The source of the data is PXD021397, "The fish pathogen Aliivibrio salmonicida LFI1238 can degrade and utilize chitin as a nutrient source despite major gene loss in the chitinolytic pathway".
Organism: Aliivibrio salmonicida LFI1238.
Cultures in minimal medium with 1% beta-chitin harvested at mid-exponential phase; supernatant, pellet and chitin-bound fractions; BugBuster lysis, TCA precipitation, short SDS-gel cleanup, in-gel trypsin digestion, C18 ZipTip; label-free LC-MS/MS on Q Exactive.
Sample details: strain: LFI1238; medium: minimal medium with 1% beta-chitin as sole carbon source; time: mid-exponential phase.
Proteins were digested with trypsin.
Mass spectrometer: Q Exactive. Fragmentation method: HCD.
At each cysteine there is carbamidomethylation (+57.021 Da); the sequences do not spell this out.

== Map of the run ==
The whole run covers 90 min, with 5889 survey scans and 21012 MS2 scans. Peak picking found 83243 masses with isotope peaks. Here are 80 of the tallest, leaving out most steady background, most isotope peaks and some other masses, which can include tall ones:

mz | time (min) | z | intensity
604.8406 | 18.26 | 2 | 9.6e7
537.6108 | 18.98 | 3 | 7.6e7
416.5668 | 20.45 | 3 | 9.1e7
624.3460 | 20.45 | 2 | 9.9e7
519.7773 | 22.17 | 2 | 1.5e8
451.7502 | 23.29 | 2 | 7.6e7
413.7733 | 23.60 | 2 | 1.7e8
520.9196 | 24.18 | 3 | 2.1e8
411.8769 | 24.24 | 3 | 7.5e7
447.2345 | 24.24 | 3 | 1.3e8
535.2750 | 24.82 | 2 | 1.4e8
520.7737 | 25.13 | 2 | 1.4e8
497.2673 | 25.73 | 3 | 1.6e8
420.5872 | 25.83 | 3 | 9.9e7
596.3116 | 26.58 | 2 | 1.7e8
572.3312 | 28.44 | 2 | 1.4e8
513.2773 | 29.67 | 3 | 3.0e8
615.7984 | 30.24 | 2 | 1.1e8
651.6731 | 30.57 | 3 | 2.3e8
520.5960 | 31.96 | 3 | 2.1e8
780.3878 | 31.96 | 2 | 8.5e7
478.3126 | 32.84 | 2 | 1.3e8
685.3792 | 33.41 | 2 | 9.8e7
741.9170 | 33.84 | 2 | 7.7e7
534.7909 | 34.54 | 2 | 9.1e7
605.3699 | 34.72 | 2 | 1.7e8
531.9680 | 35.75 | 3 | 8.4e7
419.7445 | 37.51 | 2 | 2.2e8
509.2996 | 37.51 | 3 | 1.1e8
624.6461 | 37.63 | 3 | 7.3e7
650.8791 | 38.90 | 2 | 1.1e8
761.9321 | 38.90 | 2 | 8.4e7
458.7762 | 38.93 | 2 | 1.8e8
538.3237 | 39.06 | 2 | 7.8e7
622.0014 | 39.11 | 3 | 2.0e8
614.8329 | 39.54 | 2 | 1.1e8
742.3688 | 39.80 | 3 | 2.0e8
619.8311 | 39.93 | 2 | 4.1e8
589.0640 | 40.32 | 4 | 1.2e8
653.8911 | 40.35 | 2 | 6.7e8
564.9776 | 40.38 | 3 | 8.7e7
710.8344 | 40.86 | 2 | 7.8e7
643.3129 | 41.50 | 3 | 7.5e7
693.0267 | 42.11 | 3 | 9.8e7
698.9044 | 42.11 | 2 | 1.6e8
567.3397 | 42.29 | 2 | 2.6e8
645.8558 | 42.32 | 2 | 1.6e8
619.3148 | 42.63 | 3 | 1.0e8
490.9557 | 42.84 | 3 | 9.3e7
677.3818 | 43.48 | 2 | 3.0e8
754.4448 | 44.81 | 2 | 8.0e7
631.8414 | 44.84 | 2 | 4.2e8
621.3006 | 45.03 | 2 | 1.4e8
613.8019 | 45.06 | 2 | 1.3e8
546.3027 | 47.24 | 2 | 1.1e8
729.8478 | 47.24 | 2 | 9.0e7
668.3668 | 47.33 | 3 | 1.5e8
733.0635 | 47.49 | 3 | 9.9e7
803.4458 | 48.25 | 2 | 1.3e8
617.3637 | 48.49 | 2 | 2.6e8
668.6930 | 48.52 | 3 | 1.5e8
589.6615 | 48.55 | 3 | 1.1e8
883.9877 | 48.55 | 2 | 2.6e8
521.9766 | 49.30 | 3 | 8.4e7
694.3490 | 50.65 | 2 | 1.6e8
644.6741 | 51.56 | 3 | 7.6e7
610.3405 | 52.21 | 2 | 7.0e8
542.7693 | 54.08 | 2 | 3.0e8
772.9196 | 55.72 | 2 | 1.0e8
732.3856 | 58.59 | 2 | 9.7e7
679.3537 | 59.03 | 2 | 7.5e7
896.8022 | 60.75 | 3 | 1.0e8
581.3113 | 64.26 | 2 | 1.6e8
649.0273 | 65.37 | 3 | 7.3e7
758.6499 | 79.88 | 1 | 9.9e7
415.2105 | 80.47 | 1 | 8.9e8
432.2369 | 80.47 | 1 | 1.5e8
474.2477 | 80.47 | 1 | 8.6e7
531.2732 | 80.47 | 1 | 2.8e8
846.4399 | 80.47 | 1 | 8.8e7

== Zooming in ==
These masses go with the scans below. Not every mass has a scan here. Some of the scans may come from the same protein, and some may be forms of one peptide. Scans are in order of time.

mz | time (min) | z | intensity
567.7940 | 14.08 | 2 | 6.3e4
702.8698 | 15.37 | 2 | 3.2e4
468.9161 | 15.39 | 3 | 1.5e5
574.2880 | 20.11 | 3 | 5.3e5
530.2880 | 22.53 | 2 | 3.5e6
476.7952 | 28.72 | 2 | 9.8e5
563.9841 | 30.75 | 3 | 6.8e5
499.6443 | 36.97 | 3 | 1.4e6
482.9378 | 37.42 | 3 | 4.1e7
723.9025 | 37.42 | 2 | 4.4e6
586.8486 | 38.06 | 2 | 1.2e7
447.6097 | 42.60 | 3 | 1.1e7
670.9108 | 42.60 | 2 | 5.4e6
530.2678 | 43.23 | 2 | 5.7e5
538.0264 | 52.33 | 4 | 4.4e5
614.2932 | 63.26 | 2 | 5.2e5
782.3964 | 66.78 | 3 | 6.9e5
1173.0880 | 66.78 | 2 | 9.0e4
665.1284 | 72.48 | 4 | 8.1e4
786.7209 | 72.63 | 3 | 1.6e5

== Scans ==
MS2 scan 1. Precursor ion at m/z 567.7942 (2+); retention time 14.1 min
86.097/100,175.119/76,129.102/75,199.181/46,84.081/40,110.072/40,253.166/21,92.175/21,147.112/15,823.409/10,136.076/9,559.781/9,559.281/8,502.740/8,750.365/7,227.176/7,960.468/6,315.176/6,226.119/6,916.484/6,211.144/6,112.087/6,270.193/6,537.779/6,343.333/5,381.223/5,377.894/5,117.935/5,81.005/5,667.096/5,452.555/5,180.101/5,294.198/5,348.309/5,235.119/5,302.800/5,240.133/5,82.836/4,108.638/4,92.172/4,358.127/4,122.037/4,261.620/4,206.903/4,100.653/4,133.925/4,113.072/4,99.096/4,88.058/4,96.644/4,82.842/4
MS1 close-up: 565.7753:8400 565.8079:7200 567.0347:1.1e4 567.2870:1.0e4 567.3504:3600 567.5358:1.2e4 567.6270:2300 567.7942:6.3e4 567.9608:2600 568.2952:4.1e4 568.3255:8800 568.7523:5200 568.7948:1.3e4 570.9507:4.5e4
Rank 1: IRDYFQHR
Probability: 90%
Not ruled out: none found
Peak identities: 86.097 is L/I immonium | 110.072 is H immonium | 112.087 is R-NH3 immonium | 136.076 is Y immonium | 175.119 is y1 | 253.166 is b2-NH3 | 270.193 is b2 | 502.740 is y7-NH3 2+ | 559.281 is precursor-NH3 2+ | 559.781 is precursor-NH3 2+ M+1 | 750.365 is y5 | 823.409 is b6 | 960.468 is b7

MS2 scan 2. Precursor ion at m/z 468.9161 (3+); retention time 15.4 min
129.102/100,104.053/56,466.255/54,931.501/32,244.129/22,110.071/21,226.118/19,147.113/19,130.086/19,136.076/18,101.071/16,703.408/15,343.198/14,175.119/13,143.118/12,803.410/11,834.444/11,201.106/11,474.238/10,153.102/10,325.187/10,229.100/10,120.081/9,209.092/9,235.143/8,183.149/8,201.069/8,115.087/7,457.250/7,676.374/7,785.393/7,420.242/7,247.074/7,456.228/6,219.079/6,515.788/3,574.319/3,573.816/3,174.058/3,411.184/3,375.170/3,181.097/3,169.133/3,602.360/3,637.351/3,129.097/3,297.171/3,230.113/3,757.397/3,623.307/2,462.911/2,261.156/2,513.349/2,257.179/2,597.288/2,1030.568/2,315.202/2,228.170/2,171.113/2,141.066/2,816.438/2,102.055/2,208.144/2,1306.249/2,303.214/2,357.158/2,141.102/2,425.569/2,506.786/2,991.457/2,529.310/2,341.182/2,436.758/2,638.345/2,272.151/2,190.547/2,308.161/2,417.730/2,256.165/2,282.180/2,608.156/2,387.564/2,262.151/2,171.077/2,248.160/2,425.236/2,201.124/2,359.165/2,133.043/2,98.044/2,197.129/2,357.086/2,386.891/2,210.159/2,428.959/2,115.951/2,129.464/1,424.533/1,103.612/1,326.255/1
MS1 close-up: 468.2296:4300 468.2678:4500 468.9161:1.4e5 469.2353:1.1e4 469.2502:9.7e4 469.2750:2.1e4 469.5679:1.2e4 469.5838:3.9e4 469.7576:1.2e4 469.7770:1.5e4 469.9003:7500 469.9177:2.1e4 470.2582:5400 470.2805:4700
Rank 1: MDKVPMTIRGEK
Probability: 99%
Not ruled out: none found
Peak identities: 102.055 is E immonium | 104.053 is M immonium | 129.102 is y1-H2O | 130.086 is y1-NH3 | 147.113 is y1 | 219.079 is a2 | 247.074 is b2 | 343.198 is internal DKV | 357.158 is b3-H2O | 375.170 is b3 | 386.891 is y10 3+ | 417.730 is y7 2+ | 425.236 is y11 3+ | 425.569 is y11 3+ M+1 | 456.228 is b4-H2O | 457.250 is y8-H2O 2+ | 462.911 is precursor-H2O 3+ | 466.255 is y8 2+ | 474.238 is b4 | 506.786 is y9-H2O 2+ | 515.788 is y9 2+ | 602.360 is y5 | 637.351 is y11 2+ | 703.408 is y6 | 816.438 is y7-H2O | 834.444 is y7 | 931.501 is y8 | 1030.568 is y9

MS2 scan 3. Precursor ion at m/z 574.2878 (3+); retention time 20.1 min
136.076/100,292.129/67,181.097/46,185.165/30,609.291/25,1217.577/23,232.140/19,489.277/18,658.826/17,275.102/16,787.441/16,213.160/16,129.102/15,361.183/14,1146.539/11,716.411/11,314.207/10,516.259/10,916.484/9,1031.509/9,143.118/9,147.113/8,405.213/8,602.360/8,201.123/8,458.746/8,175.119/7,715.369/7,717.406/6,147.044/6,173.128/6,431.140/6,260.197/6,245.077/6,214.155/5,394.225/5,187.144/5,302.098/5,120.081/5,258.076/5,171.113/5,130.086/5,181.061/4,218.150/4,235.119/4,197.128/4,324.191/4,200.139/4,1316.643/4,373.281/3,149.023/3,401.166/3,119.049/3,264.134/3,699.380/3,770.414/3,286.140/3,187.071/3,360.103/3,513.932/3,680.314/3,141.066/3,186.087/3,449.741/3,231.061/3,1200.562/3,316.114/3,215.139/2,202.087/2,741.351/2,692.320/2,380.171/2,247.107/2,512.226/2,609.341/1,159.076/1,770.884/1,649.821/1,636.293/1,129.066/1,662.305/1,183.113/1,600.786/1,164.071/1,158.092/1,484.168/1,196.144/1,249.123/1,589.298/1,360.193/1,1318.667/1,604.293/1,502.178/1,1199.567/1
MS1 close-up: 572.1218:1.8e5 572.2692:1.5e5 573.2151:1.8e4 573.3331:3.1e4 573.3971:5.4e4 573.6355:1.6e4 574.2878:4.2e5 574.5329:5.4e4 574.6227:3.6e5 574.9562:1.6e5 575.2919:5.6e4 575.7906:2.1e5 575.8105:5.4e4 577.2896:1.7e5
Rank 1: YQIVADDEANIKEGR
Probability: 99%
Not ruled out: none found
Peak identities: 136.076 is Y immonium | 143.118 is internal VA-CO | 158.092 is y1-NH3 | 159.076 is internal AD-CO | 171.113 is internal VA | 175.119 is y1 | 181.097 is y3 2+ | 185.165 is internal IV-CO | 186.087 is internal AN | 187.071 is internal AD | 213.160 is internal IV | 231.061 is internal DD | 232.140 is y2 | 245.077 is internal DE | 264.134 is a2 | 275.102 is b2-NH3 | 286.140 is internal VAD | 292.129 is b2 | 302.098 is internal ADD | 316.114 is internal DEA | 360.103 is internal DDE | 361.183 is y3 | 394.225 is y7 2+ | 401.166 is internal VADD | 405.213 is b3 | 431.140 is internal ADDE | 449.741 is y8-H2O 2+ | 458.746 is y8 2+ | 489.277 is y4 | 516.259 is y9 2+ | 602.360 is y5 | 609.291 is y11 2+ | 649.821 is y12-H2O 2+ | 658.826 is y12 2+ | 699.380 is y6-NH3 | 715.369 is y13 2+ | 716.411 is y6 | 770.414 is y7-NH3 | 770.884 is y14-NH3 2+ | 787.441 is y7 | 916.484 is y8 | 1031.509 is y9 | 1146.539 is y10 | 1199.567 is y11-H2O | 1217.577 is y11 | 1316.643 is y12

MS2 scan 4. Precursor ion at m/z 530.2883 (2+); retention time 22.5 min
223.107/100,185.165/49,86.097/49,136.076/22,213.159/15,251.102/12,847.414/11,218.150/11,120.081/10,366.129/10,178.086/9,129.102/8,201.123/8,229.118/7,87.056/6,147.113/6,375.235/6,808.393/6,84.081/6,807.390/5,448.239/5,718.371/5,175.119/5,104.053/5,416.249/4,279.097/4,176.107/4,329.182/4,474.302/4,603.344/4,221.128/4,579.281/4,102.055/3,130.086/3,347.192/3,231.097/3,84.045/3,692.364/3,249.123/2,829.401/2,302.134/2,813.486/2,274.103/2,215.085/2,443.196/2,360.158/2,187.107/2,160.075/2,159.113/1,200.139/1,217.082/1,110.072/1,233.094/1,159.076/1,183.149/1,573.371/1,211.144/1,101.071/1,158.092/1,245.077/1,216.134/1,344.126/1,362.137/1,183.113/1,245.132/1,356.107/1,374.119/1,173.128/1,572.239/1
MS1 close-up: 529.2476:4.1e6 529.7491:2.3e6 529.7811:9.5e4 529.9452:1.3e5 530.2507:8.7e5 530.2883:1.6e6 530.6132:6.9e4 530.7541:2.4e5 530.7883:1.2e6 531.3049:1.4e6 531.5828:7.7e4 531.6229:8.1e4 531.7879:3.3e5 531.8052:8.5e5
Rank 1: LVEDEVSIR
Probability: 99%
Not ruled out: none found
Peak identities: 84.045 is E-H2O immonium | 86.097 is L/I immonium | 102.055 is E immonium | 158.092 is y1-NH3 | 175.119 is y1 | 185.165 is a2 | 213.159 is b2 | 356.107 is internal EDE-H2O | 374.119 is internal EDE | 375.235 is y3 | 474.302 is y4 | 603.344 is y5 | 718.371 is y6 | 829.401 is y7-H2O | 847.414 is y7
Probably co-isolated: SYDLMTEAK (2+), giving 147.113 is y1 | 218.150 is y2 | 251.102 is b2 | 347.192 is y3 | 366.129 is b3 | 448.239 is y4 | 579.281 is y5 | 692.364 is y6 | 807.390 is y7

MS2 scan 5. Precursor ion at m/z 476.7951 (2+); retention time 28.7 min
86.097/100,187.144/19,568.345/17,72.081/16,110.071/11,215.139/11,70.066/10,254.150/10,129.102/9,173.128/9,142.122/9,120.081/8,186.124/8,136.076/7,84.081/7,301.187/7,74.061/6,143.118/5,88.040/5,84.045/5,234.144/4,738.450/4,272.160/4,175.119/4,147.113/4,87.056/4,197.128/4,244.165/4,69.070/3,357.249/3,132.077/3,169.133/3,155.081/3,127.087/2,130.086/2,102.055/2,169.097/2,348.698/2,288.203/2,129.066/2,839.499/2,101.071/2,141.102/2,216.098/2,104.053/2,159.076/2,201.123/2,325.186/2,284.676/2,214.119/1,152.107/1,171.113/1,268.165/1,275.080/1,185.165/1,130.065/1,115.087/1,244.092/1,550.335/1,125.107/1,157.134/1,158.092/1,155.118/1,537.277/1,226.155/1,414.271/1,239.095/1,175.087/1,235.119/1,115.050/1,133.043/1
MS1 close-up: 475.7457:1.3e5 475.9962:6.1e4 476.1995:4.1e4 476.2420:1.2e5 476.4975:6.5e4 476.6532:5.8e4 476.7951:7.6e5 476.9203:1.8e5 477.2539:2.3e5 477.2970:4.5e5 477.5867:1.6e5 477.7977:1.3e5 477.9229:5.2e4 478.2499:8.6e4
Rank 1: ITGIPGIGPK
Probability: 99%
Not ruled out: none found
Peak identities: 70.066 is P immonium | 74.061 is T immonium | 84.081 is K-NH3 immonium | 86.097 is L/I immonium | 127.087 is internal PG-CO | 129.102 is y1-H2O | 130.086 is y1-NH3 | 143.118 is internal GI-CO | 147.113 is y1 | 155.081 is internal PG | 159.076 is internal TG | 171.113 is internal GI | 187.144 is a2 | 197.128 is b2-H2O | 215.139 is b2 | 226.155 is y2-H2O | 244.165 is y2 | 254.150 is b3-H2O | 268.165 is internal GIP | 272.160 is b3 | 284.676 is y6 2+ | 301.187 is y3 | 325.186 is internal GIPG | 414.271 is y4 | 568.345 is y6 | 738.450 is y8 | 839.499 is y9

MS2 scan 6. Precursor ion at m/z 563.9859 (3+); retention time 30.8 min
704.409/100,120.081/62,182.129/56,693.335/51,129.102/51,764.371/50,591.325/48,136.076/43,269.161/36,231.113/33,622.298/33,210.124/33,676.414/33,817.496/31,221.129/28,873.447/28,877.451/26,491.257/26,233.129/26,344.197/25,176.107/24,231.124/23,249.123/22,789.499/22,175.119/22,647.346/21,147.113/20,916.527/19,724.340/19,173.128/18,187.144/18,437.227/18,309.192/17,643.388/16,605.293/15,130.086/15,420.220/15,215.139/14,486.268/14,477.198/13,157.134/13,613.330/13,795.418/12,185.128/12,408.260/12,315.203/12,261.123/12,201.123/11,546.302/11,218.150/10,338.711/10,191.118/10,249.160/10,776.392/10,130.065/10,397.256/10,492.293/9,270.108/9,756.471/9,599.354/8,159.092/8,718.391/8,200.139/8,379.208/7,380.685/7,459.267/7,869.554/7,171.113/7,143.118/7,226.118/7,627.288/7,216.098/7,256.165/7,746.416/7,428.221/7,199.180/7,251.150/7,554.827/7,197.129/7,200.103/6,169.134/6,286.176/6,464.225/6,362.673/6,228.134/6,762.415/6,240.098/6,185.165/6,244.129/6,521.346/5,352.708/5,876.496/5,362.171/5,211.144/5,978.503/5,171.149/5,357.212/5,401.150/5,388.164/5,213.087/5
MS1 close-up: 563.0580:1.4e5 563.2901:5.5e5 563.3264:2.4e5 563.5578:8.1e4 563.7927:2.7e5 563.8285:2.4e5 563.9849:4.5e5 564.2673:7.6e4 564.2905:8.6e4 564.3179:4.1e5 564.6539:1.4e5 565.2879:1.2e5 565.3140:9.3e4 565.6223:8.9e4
Rank 1: SRYLALLPYTDKHL
Probability: 90%
Not ruled out: none found
Peak identities: 136.076 is Y immonium | 251.150 is y2-H2O | 269.161 is y2 | 344.197 is b6-NH3 2+ | 352.708 is b6 2+ | 362.171 is internal PYT | 379.208 is a3 | 397.256 is y3 | 428.221 is y7-H2O 2+ | 437.227 is y7 2+ | 477.198 is internal PYTD | 591.325 is b5 | 605.293 is internal PYTDK | 613.330 is y5 | 647.346 is b11 2+ | 676.414 is a6 | 704.409 is b6 | 776.392 is y6 | 789.499 is a7 | 817.496 is b7 | 873.447 is y7
Probably co-isolated: KSTQPWSIYLGNPAK (3+), giving 147.113 is y1 | 218.150 is y2 | 315.203 is y3 | 486.268 is y5 | 599.354 is y6 | 762.415 is y7

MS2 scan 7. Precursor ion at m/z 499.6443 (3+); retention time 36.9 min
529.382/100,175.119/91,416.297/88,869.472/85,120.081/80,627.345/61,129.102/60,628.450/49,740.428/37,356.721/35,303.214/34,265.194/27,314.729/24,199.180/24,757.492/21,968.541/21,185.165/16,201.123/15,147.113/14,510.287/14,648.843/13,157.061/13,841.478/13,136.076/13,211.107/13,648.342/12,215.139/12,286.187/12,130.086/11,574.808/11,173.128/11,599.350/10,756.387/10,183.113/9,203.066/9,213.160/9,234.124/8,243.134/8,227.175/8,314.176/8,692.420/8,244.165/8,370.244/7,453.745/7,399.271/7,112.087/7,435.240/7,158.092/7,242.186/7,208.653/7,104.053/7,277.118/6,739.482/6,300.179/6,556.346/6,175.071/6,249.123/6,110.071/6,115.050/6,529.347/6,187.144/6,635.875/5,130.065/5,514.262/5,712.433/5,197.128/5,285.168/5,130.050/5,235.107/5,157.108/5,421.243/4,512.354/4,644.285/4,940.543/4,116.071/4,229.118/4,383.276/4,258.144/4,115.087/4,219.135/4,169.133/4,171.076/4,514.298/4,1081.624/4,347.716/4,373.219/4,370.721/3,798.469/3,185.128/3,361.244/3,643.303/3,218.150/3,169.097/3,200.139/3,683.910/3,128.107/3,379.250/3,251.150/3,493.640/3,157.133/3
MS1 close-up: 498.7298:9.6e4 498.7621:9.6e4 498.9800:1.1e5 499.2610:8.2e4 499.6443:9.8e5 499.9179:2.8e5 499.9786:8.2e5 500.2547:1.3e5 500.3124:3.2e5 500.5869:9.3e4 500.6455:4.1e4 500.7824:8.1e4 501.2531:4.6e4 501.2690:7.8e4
Rank 1: LLRDELEVLLKR
Probability: 99%
Not ruled out: none found
Peak identities: 112.087 is R-NH3 immonium | 157.108 is y1-H2O | 158.092 is y1-NH3 | 175.119 is y1 | 185.165 is internal VL-CO | 199.180 is a2 | 200.139 is y3-NH3 2+ | 201.123 is internal EV-CO | 208.653 is y3 2+ | 211.107 is internal EV-H2O | 213.160 is internal VL | 215.139 is internal EL-CO | 227.175 is b2 | 229.118 is internal EV | 242.186 is internal LK | 243.134 is internal EL | 265.194 is y4 2+ | 286.187 is y2-NH3 | 303.214 is y2 | 314.176 is b5 2+ | 314.729 is y5 2+ | 370.244 is y6-H2O 2+ | 370.721 is b6 2+ | 379.250 is y6 2+ | 383.276 is b3 | 399.271 is y3-NH3 | 416.297 is y3 | 435.240 is b7 2+ | 493.640 is precursor-H2O 3+ | 512.354 is y4-NH3 | 514.262 is internal LRDE | 529.382 is y4 | 599.350 is a5 | 627.345 is b5 | 628.450 is y5 | 635.875 is y10 2+ | 683.910 is y11-NH3 2+ | 692.420 is y11 2+ | 712.433 is a6 | 739.482 is y6-H2O | 740.428 is b6 | 757.492 is y6 | 841.478 is a7 | 869.472 is b7 | 940.543 is a8 | 968.541 is b8 | 1081.624 is b9

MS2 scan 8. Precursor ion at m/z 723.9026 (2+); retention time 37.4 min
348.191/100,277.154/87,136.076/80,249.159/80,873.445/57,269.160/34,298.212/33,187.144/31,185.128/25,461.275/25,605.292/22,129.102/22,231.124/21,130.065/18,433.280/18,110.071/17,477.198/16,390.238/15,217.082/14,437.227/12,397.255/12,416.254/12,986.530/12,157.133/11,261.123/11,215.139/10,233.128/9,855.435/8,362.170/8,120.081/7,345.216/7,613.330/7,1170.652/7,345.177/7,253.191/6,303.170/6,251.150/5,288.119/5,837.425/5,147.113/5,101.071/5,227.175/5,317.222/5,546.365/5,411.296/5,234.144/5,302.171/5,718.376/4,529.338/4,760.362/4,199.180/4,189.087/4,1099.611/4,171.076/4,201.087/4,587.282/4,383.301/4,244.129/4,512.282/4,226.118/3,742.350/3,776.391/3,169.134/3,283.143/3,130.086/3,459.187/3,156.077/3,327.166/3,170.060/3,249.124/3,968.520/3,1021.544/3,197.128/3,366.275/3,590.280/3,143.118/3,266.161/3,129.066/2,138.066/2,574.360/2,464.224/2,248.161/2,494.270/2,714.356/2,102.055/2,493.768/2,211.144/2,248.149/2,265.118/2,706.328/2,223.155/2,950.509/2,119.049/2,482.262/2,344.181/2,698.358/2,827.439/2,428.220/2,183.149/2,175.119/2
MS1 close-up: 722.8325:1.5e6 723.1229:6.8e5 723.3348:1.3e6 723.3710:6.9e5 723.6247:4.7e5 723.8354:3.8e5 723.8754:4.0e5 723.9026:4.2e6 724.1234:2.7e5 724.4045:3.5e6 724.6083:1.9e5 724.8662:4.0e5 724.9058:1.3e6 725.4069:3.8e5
Relative to scan 6, this peptide measures about 243.15 Da lighter. The peaks in common include scan 6's y2, y3, y5, y6, y7 and y7 2+. Shifted by that mass: that scan's b6 to 461.275 (b4 here), b7 to 574.360 (b5 here).
Rank 1: YLALLPYTDKHL
Probability: 99%
Not ruled out: none found
Peak identities: 110.071 is H immonium | 136.076 is Y immonium | 157.133 is internal LA-CO | 183.149 is internal LP-CO | 185.128 is internal LA | 189.087 is internal TD-CO | 199.180 is internal LL-CO | 211.144 is internal LP | 217.082 is internal TD | 227.175 is internal LL | 233.128 is internal PY-CO | 244.129 is internal DK | 249.159 is a2 | 251.150 is y2-H2O | 261.123 is internal PY | 265.118 is internal YT | 266.161 is internal KH | 269.160 is y2 | 277.154 is b2 | 298.212 is internal LAL | 327.166 is internal TDK-H2O | 345.177 is internal TDK | 348.191 is b3 | 362.170 is internal PYT | 397.255 is y3 | 411.296 is internal LALL | 428.220 is y7-H2O 2+ | 433.280 is a4 | 437.227 is y7 2+ | 461.275 is b4 | 477.198 is internal PYTD | 493.768 is y8 2+ | 494.270 is y4-H2O | 512.282 is y4 | 546.365 is a5 | 574.360 is b5 | 605.292 is internal PYTDK | 613.330 is y5 | 742.350 is internal PYTDKH | 776.391 is y6 | 855.435 is y7-H2O | 873.445 is y7 | 968.520 is y8-H2O | 986.530 is y8 | 1099.611 is y9 | 1170.652 is y10

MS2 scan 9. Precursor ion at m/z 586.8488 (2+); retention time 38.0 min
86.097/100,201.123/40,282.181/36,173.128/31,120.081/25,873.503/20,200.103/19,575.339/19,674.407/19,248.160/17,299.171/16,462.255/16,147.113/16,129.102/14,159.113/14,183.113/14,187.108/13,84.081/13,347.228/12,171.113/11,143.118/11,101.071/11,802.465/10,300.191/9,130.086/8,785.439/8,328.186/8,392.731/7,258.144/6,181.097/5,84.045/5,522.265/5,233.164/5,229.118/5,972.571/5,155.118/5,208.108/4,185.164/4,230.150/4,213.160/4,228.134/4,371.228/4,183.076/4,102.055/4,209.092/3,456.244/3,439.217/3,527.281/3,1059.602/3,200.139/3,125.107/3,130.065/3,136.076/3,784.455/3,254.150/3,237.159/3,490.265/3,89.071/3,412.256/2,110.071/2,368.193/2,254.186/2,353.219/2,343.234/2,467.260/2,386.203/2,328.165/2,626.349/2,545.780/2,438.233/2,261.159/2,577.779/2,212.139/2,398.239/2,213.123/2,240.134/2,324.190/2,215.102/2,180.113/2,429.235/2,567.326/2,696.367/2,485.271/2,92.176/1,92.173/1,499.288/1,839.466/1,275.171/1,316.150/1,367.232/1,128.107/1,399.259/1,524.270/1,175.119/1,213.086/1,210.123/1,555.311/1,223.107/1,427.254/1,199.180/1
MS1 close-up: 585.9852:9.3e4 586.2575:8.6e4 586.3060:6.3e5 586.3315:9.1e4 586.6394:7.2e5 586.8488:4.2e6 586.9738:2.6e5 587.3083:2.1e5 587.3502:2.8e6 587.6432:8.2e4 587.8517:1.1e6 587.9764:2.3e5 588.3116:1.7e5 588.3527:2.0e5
Rank 1: LSVAQVIDVTK
Probability: 99%
Not ruled out: none found
Peak identities: 84.045 is Q-NH3 immonium | 84.081 is K-NH3 immonium | 86.097 is L/I immonium | 101.071 is Q immonium | 129.102 is y1-H2O | 130.086 is y1-NH3 | 143.118 is internal VA-CO | 147.113 is y1 | 159.113 is internal SV-CO | 171.113 is internal VA | 173.128 is a2 | 183.113 is b2-H2O | 185.164 is internal VI-CO | 187.108 is internal SV | 200.103 is internal AQ | 200.139 is internal QV-CO | 201.123 is b2 | 213.160 is internal VI | 215.102 is internal DV | 228.134 is internal QV | 229.118 is internal ID | 230.150 is y2-H2O | 240.134 is internal SVA-H2O | 248.160 is y2 | 258.144 is internal SVA | 282.181 is b3-H2O | 299.171 is internal VAQ | 300.191 is b3 | 316.150 is internal DVT | 328.186 is internal VID | 343.234 is a4 | 347.228 is y3 | 353.219 is b4-H2O | 371.228 is b4 | 386.203 is internal SVAQ | 392.731 is y7-H2O 2+ | 398.239 is internal VAQV | 412.256 is internal AQVI | 427.254 is internal VIDV | 429.235 is internal IDVT | 456.244 is internal QVID | 462.255 is y4 | 499.288 is b5 | 575.339 is y5 | 674.407 is y6 | 784.455 is y7-H2O | 785.439 is y7-NH3 | 802.465 is y7 | 873.503 is y8 | 972.571 is y9 | 1059.602 is y10

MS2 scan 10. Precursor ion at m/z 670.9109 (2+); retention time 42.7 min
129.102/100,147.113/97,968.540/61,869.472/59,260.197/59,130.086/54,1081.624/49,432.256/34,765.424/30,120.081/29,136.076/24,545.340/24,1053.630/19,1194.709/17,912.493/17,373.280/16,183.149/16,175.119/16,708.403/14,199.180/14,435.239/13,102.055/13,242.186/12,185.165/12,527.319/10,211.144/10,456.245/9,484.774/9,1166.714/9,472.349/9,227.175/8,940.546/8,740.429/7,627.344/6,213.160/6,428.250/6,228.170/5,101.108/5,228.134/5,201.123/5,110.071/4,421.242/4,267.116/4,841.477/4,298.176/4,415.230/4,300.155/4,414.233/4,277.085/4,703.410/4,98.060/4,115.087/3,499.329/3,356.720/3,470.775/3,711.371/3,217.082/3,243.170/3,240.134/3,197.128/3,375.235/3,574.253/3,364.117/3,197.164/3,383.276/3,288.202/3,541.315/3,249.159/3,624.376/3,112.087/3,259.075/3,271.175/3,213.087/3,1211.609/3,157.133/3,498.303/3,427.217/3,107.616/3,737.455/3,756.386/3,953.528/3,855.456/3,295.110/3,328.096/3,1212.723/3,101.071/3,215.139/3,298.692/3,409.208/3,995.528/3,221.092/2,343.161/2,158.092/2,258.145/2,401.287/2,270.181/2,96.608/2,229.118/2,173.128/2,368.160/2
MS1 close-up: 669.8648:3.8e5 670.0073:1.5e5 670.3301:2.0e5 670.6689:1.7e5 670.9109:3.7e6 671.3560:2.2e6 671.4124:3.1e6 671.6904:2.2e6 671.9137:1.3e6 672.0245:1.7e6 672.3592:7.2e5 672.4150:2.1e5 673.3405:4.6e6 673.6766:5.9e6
Relative to scan 7, the neutral mass is about 156.10 Da lighter. Shared peaks include that scan's b2, b3, b5, b6, b7, b7 2+, b8 and b9. Moved by the same mass: scan 7's y2 to 147.113 (y1 here), y3 to 260.197 (y2 here), y4 to 373.280 (y3 here), y5 to 472.349 (y4 here).
Rank 1: LLRDELEVLLK
Probability: 99%
Not ruled out: none found
Peak identities: 101.108 is K immonium | 102.055 is E immonium | 112.087 is R-NH3 immonium | 129.102 is y1-H2O | 130.086 is y1-NH3 | 147.113 is y1 | 185.165 is internal VL-CO | 199.180 is a2 | 201.123 is internal EV-CO | 213.160 is internal VL | 227.175 is b2 | 229.118 is internal EV | 242.186 is y2-H2O | 243.170 is y2-NH3 | 260.197 is y2 | 373.280 is y3 | 383.276 is b3 | 435.239 is b7 2+ | 470.775 is y8-H2O 2+ | 472.349 is y4 | 484.774 is b8 2+ | 498.303 is b4 | 541.315 is b9 2+ | 627.344 is b5 | 740.429 is b6 | 841.477 is a7 | 869.472 is b7 | 940.546 is a8 | 968.540 is b8 | 1053.630 is a9 | 1081.624 is b9 | 1166.714 is a10 | 1194.709 is b10
Probably co-isolated: VKADIPLSEM[Oxidation]FGYIGSLR (3+), giving 175.119 is y1 | 228.170 is b2 | 288.202 is y2 | 375.235 is y3 | 414.233 is b4 | 432.256 is y4 | 527.319 is b5 | 545.340 is y5 | 708.403 is y6 | 737.455 is b7 | 765.424 is y7 | 912.493 is y8 | 953.528 is b9

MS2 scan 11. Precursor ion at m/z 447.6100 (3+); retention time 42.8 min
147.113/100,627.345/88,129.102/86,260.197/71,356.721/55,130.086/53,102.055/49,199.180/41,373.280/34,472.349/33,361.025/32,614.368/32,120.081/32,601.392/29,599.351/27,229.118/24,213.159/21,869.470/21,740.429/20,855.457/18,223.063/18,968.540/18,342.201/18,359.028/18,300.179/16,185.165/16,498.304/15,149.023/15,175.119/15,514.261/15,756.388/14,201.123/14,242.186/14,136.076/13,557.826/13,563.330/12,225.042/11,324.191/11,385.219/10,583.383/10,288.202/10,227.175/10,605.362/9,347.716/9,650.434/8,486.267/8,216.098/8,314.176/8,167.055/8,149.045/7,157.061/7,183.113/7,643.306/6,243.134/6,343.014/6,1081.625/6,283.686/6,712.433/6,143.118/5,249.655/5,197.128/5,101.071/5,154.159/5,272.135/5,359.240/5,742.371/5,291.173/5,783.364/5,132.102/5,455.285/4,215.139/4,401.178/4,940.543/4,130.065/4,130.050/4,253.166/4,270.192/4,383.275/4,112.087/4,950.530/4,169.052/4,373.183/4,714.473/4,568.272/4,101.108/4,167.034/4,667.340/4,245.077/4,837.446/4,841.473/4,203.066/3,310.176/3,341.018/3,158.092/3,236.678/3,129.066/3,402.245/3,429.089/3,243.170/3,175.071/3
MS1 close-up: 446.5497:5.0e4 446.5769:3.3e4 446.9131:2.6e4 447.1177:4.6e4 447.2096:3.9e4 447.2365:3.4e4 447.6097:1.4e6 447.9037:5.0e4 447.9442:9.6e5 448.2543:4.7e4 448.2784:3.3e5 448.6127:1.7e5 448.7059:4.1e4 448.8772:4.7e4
Same neutral mass as scan 10, at another charge and at about the same time. Shared peaks include that scan's b6, b7, b8, b9, y1, y2, y3 and y4.
Rank 1: LLRDELEVLLK
Probability: 99%
Not ruled out: none found
Peak identities: 101.108 is K immonium | 102.055 is E immonium | 112.087 is R-NH3 immonium | 129.102 is y1-H2O | 130.086 is y1-NH3 | 147.113 is y1 | 185.165 is internal VL-CO | 199.180 is a2 | 201.123 is internal EV-CO | 213.159 is internal VL | 215.139 is internal EL-CO | 227.175 is b2 | 229.118 is internal EV | 236.678 is y4 2+ | 242.186 is y2-H2O | 243.134 is internal EL | 243.170 is y2-NH3 | 245.077 is internal DE | 249.655 is b4 2+ | 260.197 is y2 | 270.192 is internal LR | 272.135 is internal RD | 314.176 is b5 2+ | 324.191 is internal LEV-H2O | 342.201 is internal LEV | 373.280 is y3 | 383.275 is b3 | 385.219 is internal LRD | 401.178 is internal RDE | 455.285 is internal LEVL | 472.349 is y4 | 498.304 is b4 | 514.261 is internal LRDE | 557.826 is y9 2+ | 583.383 is y5-H2O | 599.351 is a5 | 601.392 is y5 | 605.362 is y10-H2O 2+ | 614.368 is y10 2+ | 627.345 is b5 | 712.433 is a6 | 714.473 is y6 | 740.429 is b6 | 841.473 is a7 | 869.470 is b7 | 940.543 is a8 | 950.530 is b8-H2O | 968.540 is b8 | 1081.625 is b9

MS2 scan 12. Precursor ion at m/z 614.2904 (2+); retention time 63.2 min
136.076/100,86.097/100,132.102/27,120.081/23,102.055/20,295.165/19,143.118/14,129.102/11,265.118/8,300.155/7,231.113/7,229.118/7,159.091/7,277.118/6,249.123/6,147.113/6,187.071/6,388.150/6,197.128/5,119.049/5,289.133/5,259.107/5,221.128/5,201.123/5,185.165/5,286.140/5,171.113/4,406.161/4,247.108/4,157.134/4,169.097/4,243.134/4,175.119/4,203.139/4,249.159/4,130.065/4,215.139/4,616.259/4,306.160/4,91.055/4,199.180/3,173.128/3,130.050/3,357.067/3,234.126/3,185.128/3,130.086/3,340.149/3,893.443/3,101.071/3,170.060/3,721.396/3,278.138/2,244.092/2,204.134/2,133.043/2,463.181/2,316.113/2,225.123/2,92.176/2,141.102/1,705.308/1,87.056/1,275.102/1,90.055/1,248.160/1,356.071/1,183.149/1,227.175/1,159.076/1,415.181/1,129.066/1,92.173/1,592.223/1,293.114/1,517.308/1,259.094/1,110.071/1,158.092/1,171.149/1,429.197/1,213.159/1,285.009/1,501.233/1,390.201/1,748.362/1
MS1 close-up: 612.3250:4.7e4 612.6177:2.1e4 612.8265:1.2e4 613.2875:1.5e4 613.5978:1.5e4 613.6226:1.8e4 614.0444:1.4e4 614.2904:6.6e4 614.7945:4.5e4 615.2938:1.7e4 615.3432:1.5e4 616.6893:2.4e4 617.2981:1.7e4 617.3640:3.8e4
Rank 1: EFEIDAVEYI
Probability: 95%
Not ruled out: none found
Peak identities: 86.097 is L/I immonium | 102.055 is a1 | 120.081 is F immonium | 132.102 is y1 | 136.076 is Y immonium | 143.118 is internal AV-CO | 159.076 is internal DA-CO | 171.113 is internal AV | 187.071 is internal DA | 201.123 is internal ID-CO | 215.139 is internal EI-CO | 225.123 is internal EI-H2O | 229.118 is internal ID | 243.134 is internal EI | 249.123 is a2 | 259.107 is b2-H2O | 265.118 is internal EY-CO | 275.102 is internal EY-H2O | 277.118 is b2 | 286.140 is internal DAV | 293.114 is internal EY | 295.165 is y2 | 300.155 is internal IDA | 388.150 is b3-H2O | 390.201 is internal FEI | 406.161 is b3 | 415.181 is internal DAVE | 429.197 is internal EIDA | 501.233 is b4-H2O | 616.259 is b5-H2O | 705.308 is b6

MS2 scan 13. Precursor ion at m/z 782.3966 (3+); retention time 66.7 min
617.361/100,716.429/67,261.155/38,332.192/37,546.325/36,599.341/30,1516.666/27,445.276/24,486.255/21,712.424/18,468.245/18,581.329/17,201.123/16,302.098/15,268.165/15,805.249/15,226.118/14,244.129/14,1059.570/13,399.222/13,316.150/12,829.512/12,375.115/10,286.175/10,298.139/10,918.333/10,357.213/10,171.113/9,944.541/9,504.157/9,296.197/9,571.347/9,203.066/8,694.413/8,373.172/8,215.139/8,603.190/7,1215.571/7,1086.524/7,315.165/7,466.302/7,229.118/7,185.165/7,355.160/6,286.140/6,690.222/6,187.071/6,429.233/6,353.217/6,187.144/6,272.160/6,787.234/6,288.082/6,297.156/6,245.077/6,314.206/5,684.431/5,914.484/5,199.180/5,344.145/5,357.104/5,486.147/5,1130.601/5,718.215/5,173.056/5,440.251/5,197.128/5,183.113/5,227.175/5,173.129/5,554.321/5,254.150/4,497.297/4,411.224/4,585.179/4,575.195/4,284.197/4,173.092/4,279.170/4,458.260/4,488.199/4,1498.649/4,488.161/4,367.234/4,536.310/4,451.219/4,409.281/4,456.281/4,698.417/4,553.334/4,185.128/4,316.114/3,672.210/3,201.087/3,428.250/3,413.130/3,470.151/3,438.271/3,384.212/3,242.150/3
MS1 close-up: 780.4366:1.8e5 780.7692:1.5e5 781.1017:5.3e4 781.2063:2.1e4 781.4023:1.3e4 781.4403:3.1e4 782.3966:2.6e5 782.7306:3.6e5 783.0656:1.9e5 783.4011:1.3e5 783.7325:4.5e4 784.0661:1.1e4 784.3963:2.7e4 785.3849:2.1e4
Rank 1: LGIDSLLSDGDEADDLVATLANK
Probability: 99%
Not ruled out: none found
Peak identities: 171.113 is b2 | 173.056 is internal DG | 173.092 is internal AT | 173.129 is internal SL-CO | 183.113 is internal SL-H2O | 185.128 is internal LA | 187.071 is internal AD | 187.144 is internal TL-CO | 197.128 is internal TL-H2O | 199.180 is internal LL-CO | 201.087 is internal EA | 201.123 is internal SL | 203.066 is internal DS | 215.139 is internal TL | 227.175 is internal LL | 229.118 is internal ID | 244.129 is y2-NH3 | 245.077 is internal DE | 254.150 is internal VAT-H2O | 261.155 is y2 | 268.165 is internal ATL-H2O | 272.160 is internal VAT | 284.197 is b3 | 286.140 is internal GID | 286.175 is internal ATL | 288.082 is internal DGD | 296.197 is internal SLL-H2O | 298.139 is internal IDS-H2O | 302.098 is internal GDE | 314.206 is internal SLL | 315.165 is y3-NH3 | 316.114 is internal DEA | 316.150 is internal IDS | 332.192 is y3 | 344.145 is internal DDL | 357.213 is internal ATLA | 373.172 is internal GIDS | 375.115 is internal SDGD | 399.222 is b4 | 428.250 is y4-NH3 | 429.233 is internal IDSL | 445.276 is y4 | 458.260 is a5 | 468.245 is b5-H2O | 486.255 is b5 | 546.325 is y5 | 571.347 is a6 | 581.329 is b6-H2O | 599.341 is b6 | 617.361 is y6 | 684.431 is a7 | 694.413 is b7-H2O | 698.417 is y7-H2O | 712.424 is b7 | 716.429 is y7 | 829.512 is y8 | 914.484 is b9 | 944.541 is y9 | 1059.570 is y10 | 1086.524 is b11 | 1130.601 is y11 | 1215.571 is b12 | 1498.649 is b15-H2O | 1516.666 is b15

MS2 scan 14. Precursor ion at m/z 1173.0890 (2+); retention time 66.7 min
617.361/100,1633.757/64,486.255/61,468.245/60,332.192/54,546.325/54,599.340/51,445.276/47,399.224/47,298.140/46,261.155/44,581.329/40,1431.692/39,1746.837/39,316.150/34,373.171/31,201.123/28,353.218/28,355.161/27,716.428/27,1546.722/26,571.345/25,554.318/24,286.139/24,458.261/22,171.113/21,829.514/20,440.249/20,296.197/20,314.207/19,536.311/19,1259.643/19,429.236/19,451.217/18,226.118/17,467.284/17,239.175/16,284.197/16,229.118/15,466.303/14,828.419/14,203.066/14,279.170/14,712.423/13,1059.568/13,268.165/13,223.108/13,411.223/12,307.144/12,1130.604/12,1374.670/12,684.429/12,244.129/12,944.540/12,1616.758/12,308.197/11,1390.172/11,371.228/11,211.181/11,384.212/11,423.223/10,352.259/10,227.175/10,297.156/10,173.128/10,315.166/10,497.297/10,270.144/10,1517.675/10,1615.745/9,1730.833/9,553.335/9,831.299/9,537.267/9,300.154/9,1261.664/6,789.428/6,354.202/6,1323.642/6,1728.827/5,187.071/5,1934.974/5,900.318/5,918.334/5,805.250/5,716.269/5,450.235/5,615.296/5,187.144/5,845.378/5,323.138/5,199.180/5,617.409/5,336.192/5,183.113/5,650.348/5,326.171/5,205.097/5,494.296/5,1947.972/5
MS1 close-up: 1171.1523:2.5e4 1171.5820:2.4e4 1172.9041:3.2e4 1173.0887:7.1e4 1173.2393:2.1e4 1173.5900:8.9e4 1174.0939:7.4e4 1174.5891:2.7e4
The same neutral mass as scan 13, at another charge and at about the same time. The peaks in common include scan 13's y4, y5, y6, y7, y8, y9, y10 and y11.
Rank 1: LGIDSLLSDGDEADDLVATLANK
Probability: 99%
Not ruled out: none found
Peak identities: 171.113 is b2 | 173.128 is internal SL-CO | 183.113 is internal SL-H2O | 187.071 is internal AD | 199.180 is internal LL-CO | 201.123 is internal SL | 203.066 is internal DS | 227.175 is internal LL | 229.118 is internal ID | 244.129 is y2-NH3 | 261.155 is y2 | 284.197 is b3 | 286.139 is internal GID | 296.197 is internal SLL-H2O | 298.140 is internal IDS-H2O | 314.207 is internal SLL | 315.166 is y3-NH3 | 316.150 is internal IDS | 332.192 is y3 | 371.228 is a4 | 373.171 is internal GIDS | 399.224 is b4 | 429.236 is internal IDSL | 445.276 is y4 | 458.261 is a5 | 468.245 is b5-H2O | 486.255 is b5 | 546.325 is y5 | 571.345 is a6 | 581.329 is b6-H2O | 599.340 is b6 | 617.361 is y6 | 684.429 is a7 | 712.423 is b7 | 716.428 is y7 | 829.514 is y8 | 944.540 is y9 | 1059.568 is y10 | 1130.604 is y11 | 1259.643 is y12 | 1374.670 is y13 | 1431.692 is y14 | 1546.722 is y15 | 1615.745 is y16-H2O | 1616.758 is y16-H2O M+1 | 1633.757 is y16 | 1728.827 is b17 | 1746.837 is y17

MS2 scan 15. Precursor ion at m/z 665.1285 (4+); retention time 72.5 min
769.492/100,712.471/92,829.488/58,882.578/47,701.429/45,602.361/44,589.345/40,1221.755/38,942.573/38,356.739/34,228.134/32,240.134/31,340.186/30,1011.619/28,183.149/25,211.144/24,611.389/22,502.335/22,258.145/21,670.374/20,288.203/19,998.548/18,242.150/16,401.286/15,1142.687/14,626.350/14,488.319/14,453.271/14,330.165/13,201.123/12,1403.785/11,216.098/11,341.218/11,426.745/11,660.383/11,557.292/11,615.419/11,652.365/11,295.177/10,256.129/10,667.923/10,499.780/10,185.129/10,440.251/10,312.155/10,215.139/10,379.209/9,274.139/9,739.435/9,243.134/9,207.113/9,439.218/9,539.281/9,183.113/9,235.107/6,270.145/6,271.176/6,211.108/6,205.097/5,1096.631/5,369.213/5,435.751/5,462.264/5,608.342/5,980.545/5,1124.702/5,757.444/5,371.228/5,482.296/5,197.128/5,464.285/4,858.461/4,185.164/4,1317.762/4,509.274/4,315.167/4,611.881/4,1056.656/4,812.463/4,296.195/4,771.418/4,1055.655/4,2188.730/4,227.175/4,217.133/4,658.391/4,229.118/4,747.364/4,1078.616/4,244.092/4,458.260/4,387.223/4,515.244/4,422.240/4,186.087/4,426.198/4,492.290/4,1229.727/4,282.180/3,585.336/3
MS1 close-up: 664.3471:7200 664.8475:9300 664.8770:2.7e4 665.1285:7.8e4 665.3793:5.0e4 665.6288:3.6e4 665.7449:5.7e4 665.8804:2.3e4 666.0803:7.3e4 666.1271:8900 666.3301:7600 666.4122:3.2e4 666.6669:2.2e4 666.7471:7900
Rank 1: none found

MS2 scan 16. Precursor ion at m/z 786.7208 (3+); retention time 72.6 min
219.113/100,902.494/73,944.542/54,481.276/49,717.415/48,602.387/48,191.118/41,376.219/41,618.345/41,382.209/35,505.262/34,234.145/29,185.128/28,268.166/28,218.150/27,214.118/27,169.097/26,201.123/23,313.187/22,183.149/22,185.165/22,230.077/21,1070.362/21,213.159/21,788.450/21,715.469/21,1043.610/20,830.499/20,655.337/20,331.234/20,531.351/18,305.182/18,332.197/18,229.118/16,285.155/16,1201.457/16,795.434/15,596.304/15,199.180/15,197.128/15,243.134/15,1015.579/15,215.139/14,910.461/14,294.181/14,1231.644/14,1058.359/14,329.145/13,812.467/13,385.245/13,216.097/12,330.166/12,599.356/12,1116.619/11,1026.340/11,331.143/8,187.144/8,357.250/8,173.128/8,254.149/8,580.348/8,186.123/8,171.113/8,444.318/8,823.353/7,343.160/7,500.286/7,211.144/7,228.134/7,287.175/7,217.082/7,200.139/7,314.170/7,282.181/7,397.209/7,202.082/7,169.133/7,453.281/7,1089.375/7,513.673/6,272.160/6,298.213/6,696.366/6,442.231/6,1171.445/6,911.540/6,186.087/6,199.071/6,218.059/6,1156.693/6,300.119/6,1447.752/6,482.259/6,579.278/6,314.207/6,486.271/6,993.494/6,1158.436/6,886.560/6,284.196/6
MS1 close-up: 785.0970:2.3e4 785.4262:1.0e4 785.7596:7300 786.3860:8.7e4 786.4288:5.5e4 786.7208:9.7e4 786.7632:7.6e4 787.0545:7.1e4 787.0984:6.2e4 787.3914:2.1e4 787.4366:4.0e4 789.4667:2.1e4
Rank 1: no peptide assigned
Some peaks fit a peptide that may have been co-isolated: FALPAVNVVNTDTINAVLEAASK (3+), giving 219.113 is b2 | 234.145 is y2 | 305.182 is y3 | 332.197 is b3 | 376.219 is y4 | 500.286 is b5 | 505.262 is y5 | 599.356 is b6 | 618.345 is y6 | 717.415 is y7 | 788.450 is y8 | 812.467 is b8 | 902.494 is y9 | 911.540 is b9 | 1015.579 is y10 | 1116.619 is y11

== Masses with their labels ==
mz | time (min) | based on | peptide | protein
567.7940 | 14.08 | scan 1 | IRDYFQHR | xni
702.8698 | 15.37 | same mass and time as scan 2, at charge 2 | MDKVPMTIRGEK | greA
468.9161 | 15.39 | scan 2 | MDKVPMTIRGEK | greA
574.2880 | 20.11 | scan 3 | YQIVADDEANIKEGR | greA
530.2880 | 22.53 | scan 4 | LVEDEVSIR | greA
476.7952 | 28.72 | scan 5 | ITGIPGIGPK | xni
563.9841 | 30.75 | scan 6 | SRYLALLPYTDKHL | rpsR
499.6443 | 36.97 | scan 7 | LLRDELEVLLKR | greA
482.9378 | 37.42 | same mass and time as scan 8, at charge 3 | YLALLPYTDKHL | rpsR
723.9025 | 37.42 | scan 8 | YLALLPYTDKHL | rpsR
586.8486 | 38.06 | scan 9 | LSVAQVIDVTK | greA
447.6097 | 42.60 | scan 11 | LLRDELEVLLK | greA
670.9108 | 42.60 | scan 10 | LLRDELEVLLK | greA
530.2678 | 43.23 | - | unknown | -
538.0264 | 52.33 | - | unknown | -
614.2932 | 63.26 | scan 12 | EFEIDAVEYI | greA
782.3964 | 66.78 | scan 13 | LGIDSLLSDGDEADDLVATLANK | xni
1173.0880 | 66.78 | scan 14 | LGIDSLLSDGDEADDLVATLANK | xni
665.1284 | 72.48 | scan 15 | unknown | -
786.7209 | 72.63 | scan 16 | unknown | -

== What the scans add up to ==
- Scans 1, 5, 13 and 14: 3 peptides of Flap endonuclease Xni (xni, B6EGG3). These scans cover residues 96-118, 145-152 and 184-193 of its 257 residues.
- Scans 2, 3, 4, 7, 9, 10, 11 and 12: 7 peptides of Transcription elongation factor GreA (greA, B6END3). These scans cover residues 1-24, 68-78, 104-118, 133-141 and 148-157 of its 157 residues.
- Scans 6 and 8: 2 peptides of Small ribosomal subunit protein bS18 (rpsR, B6EMP4). These scans cover residues 62-75 of its 75 residues.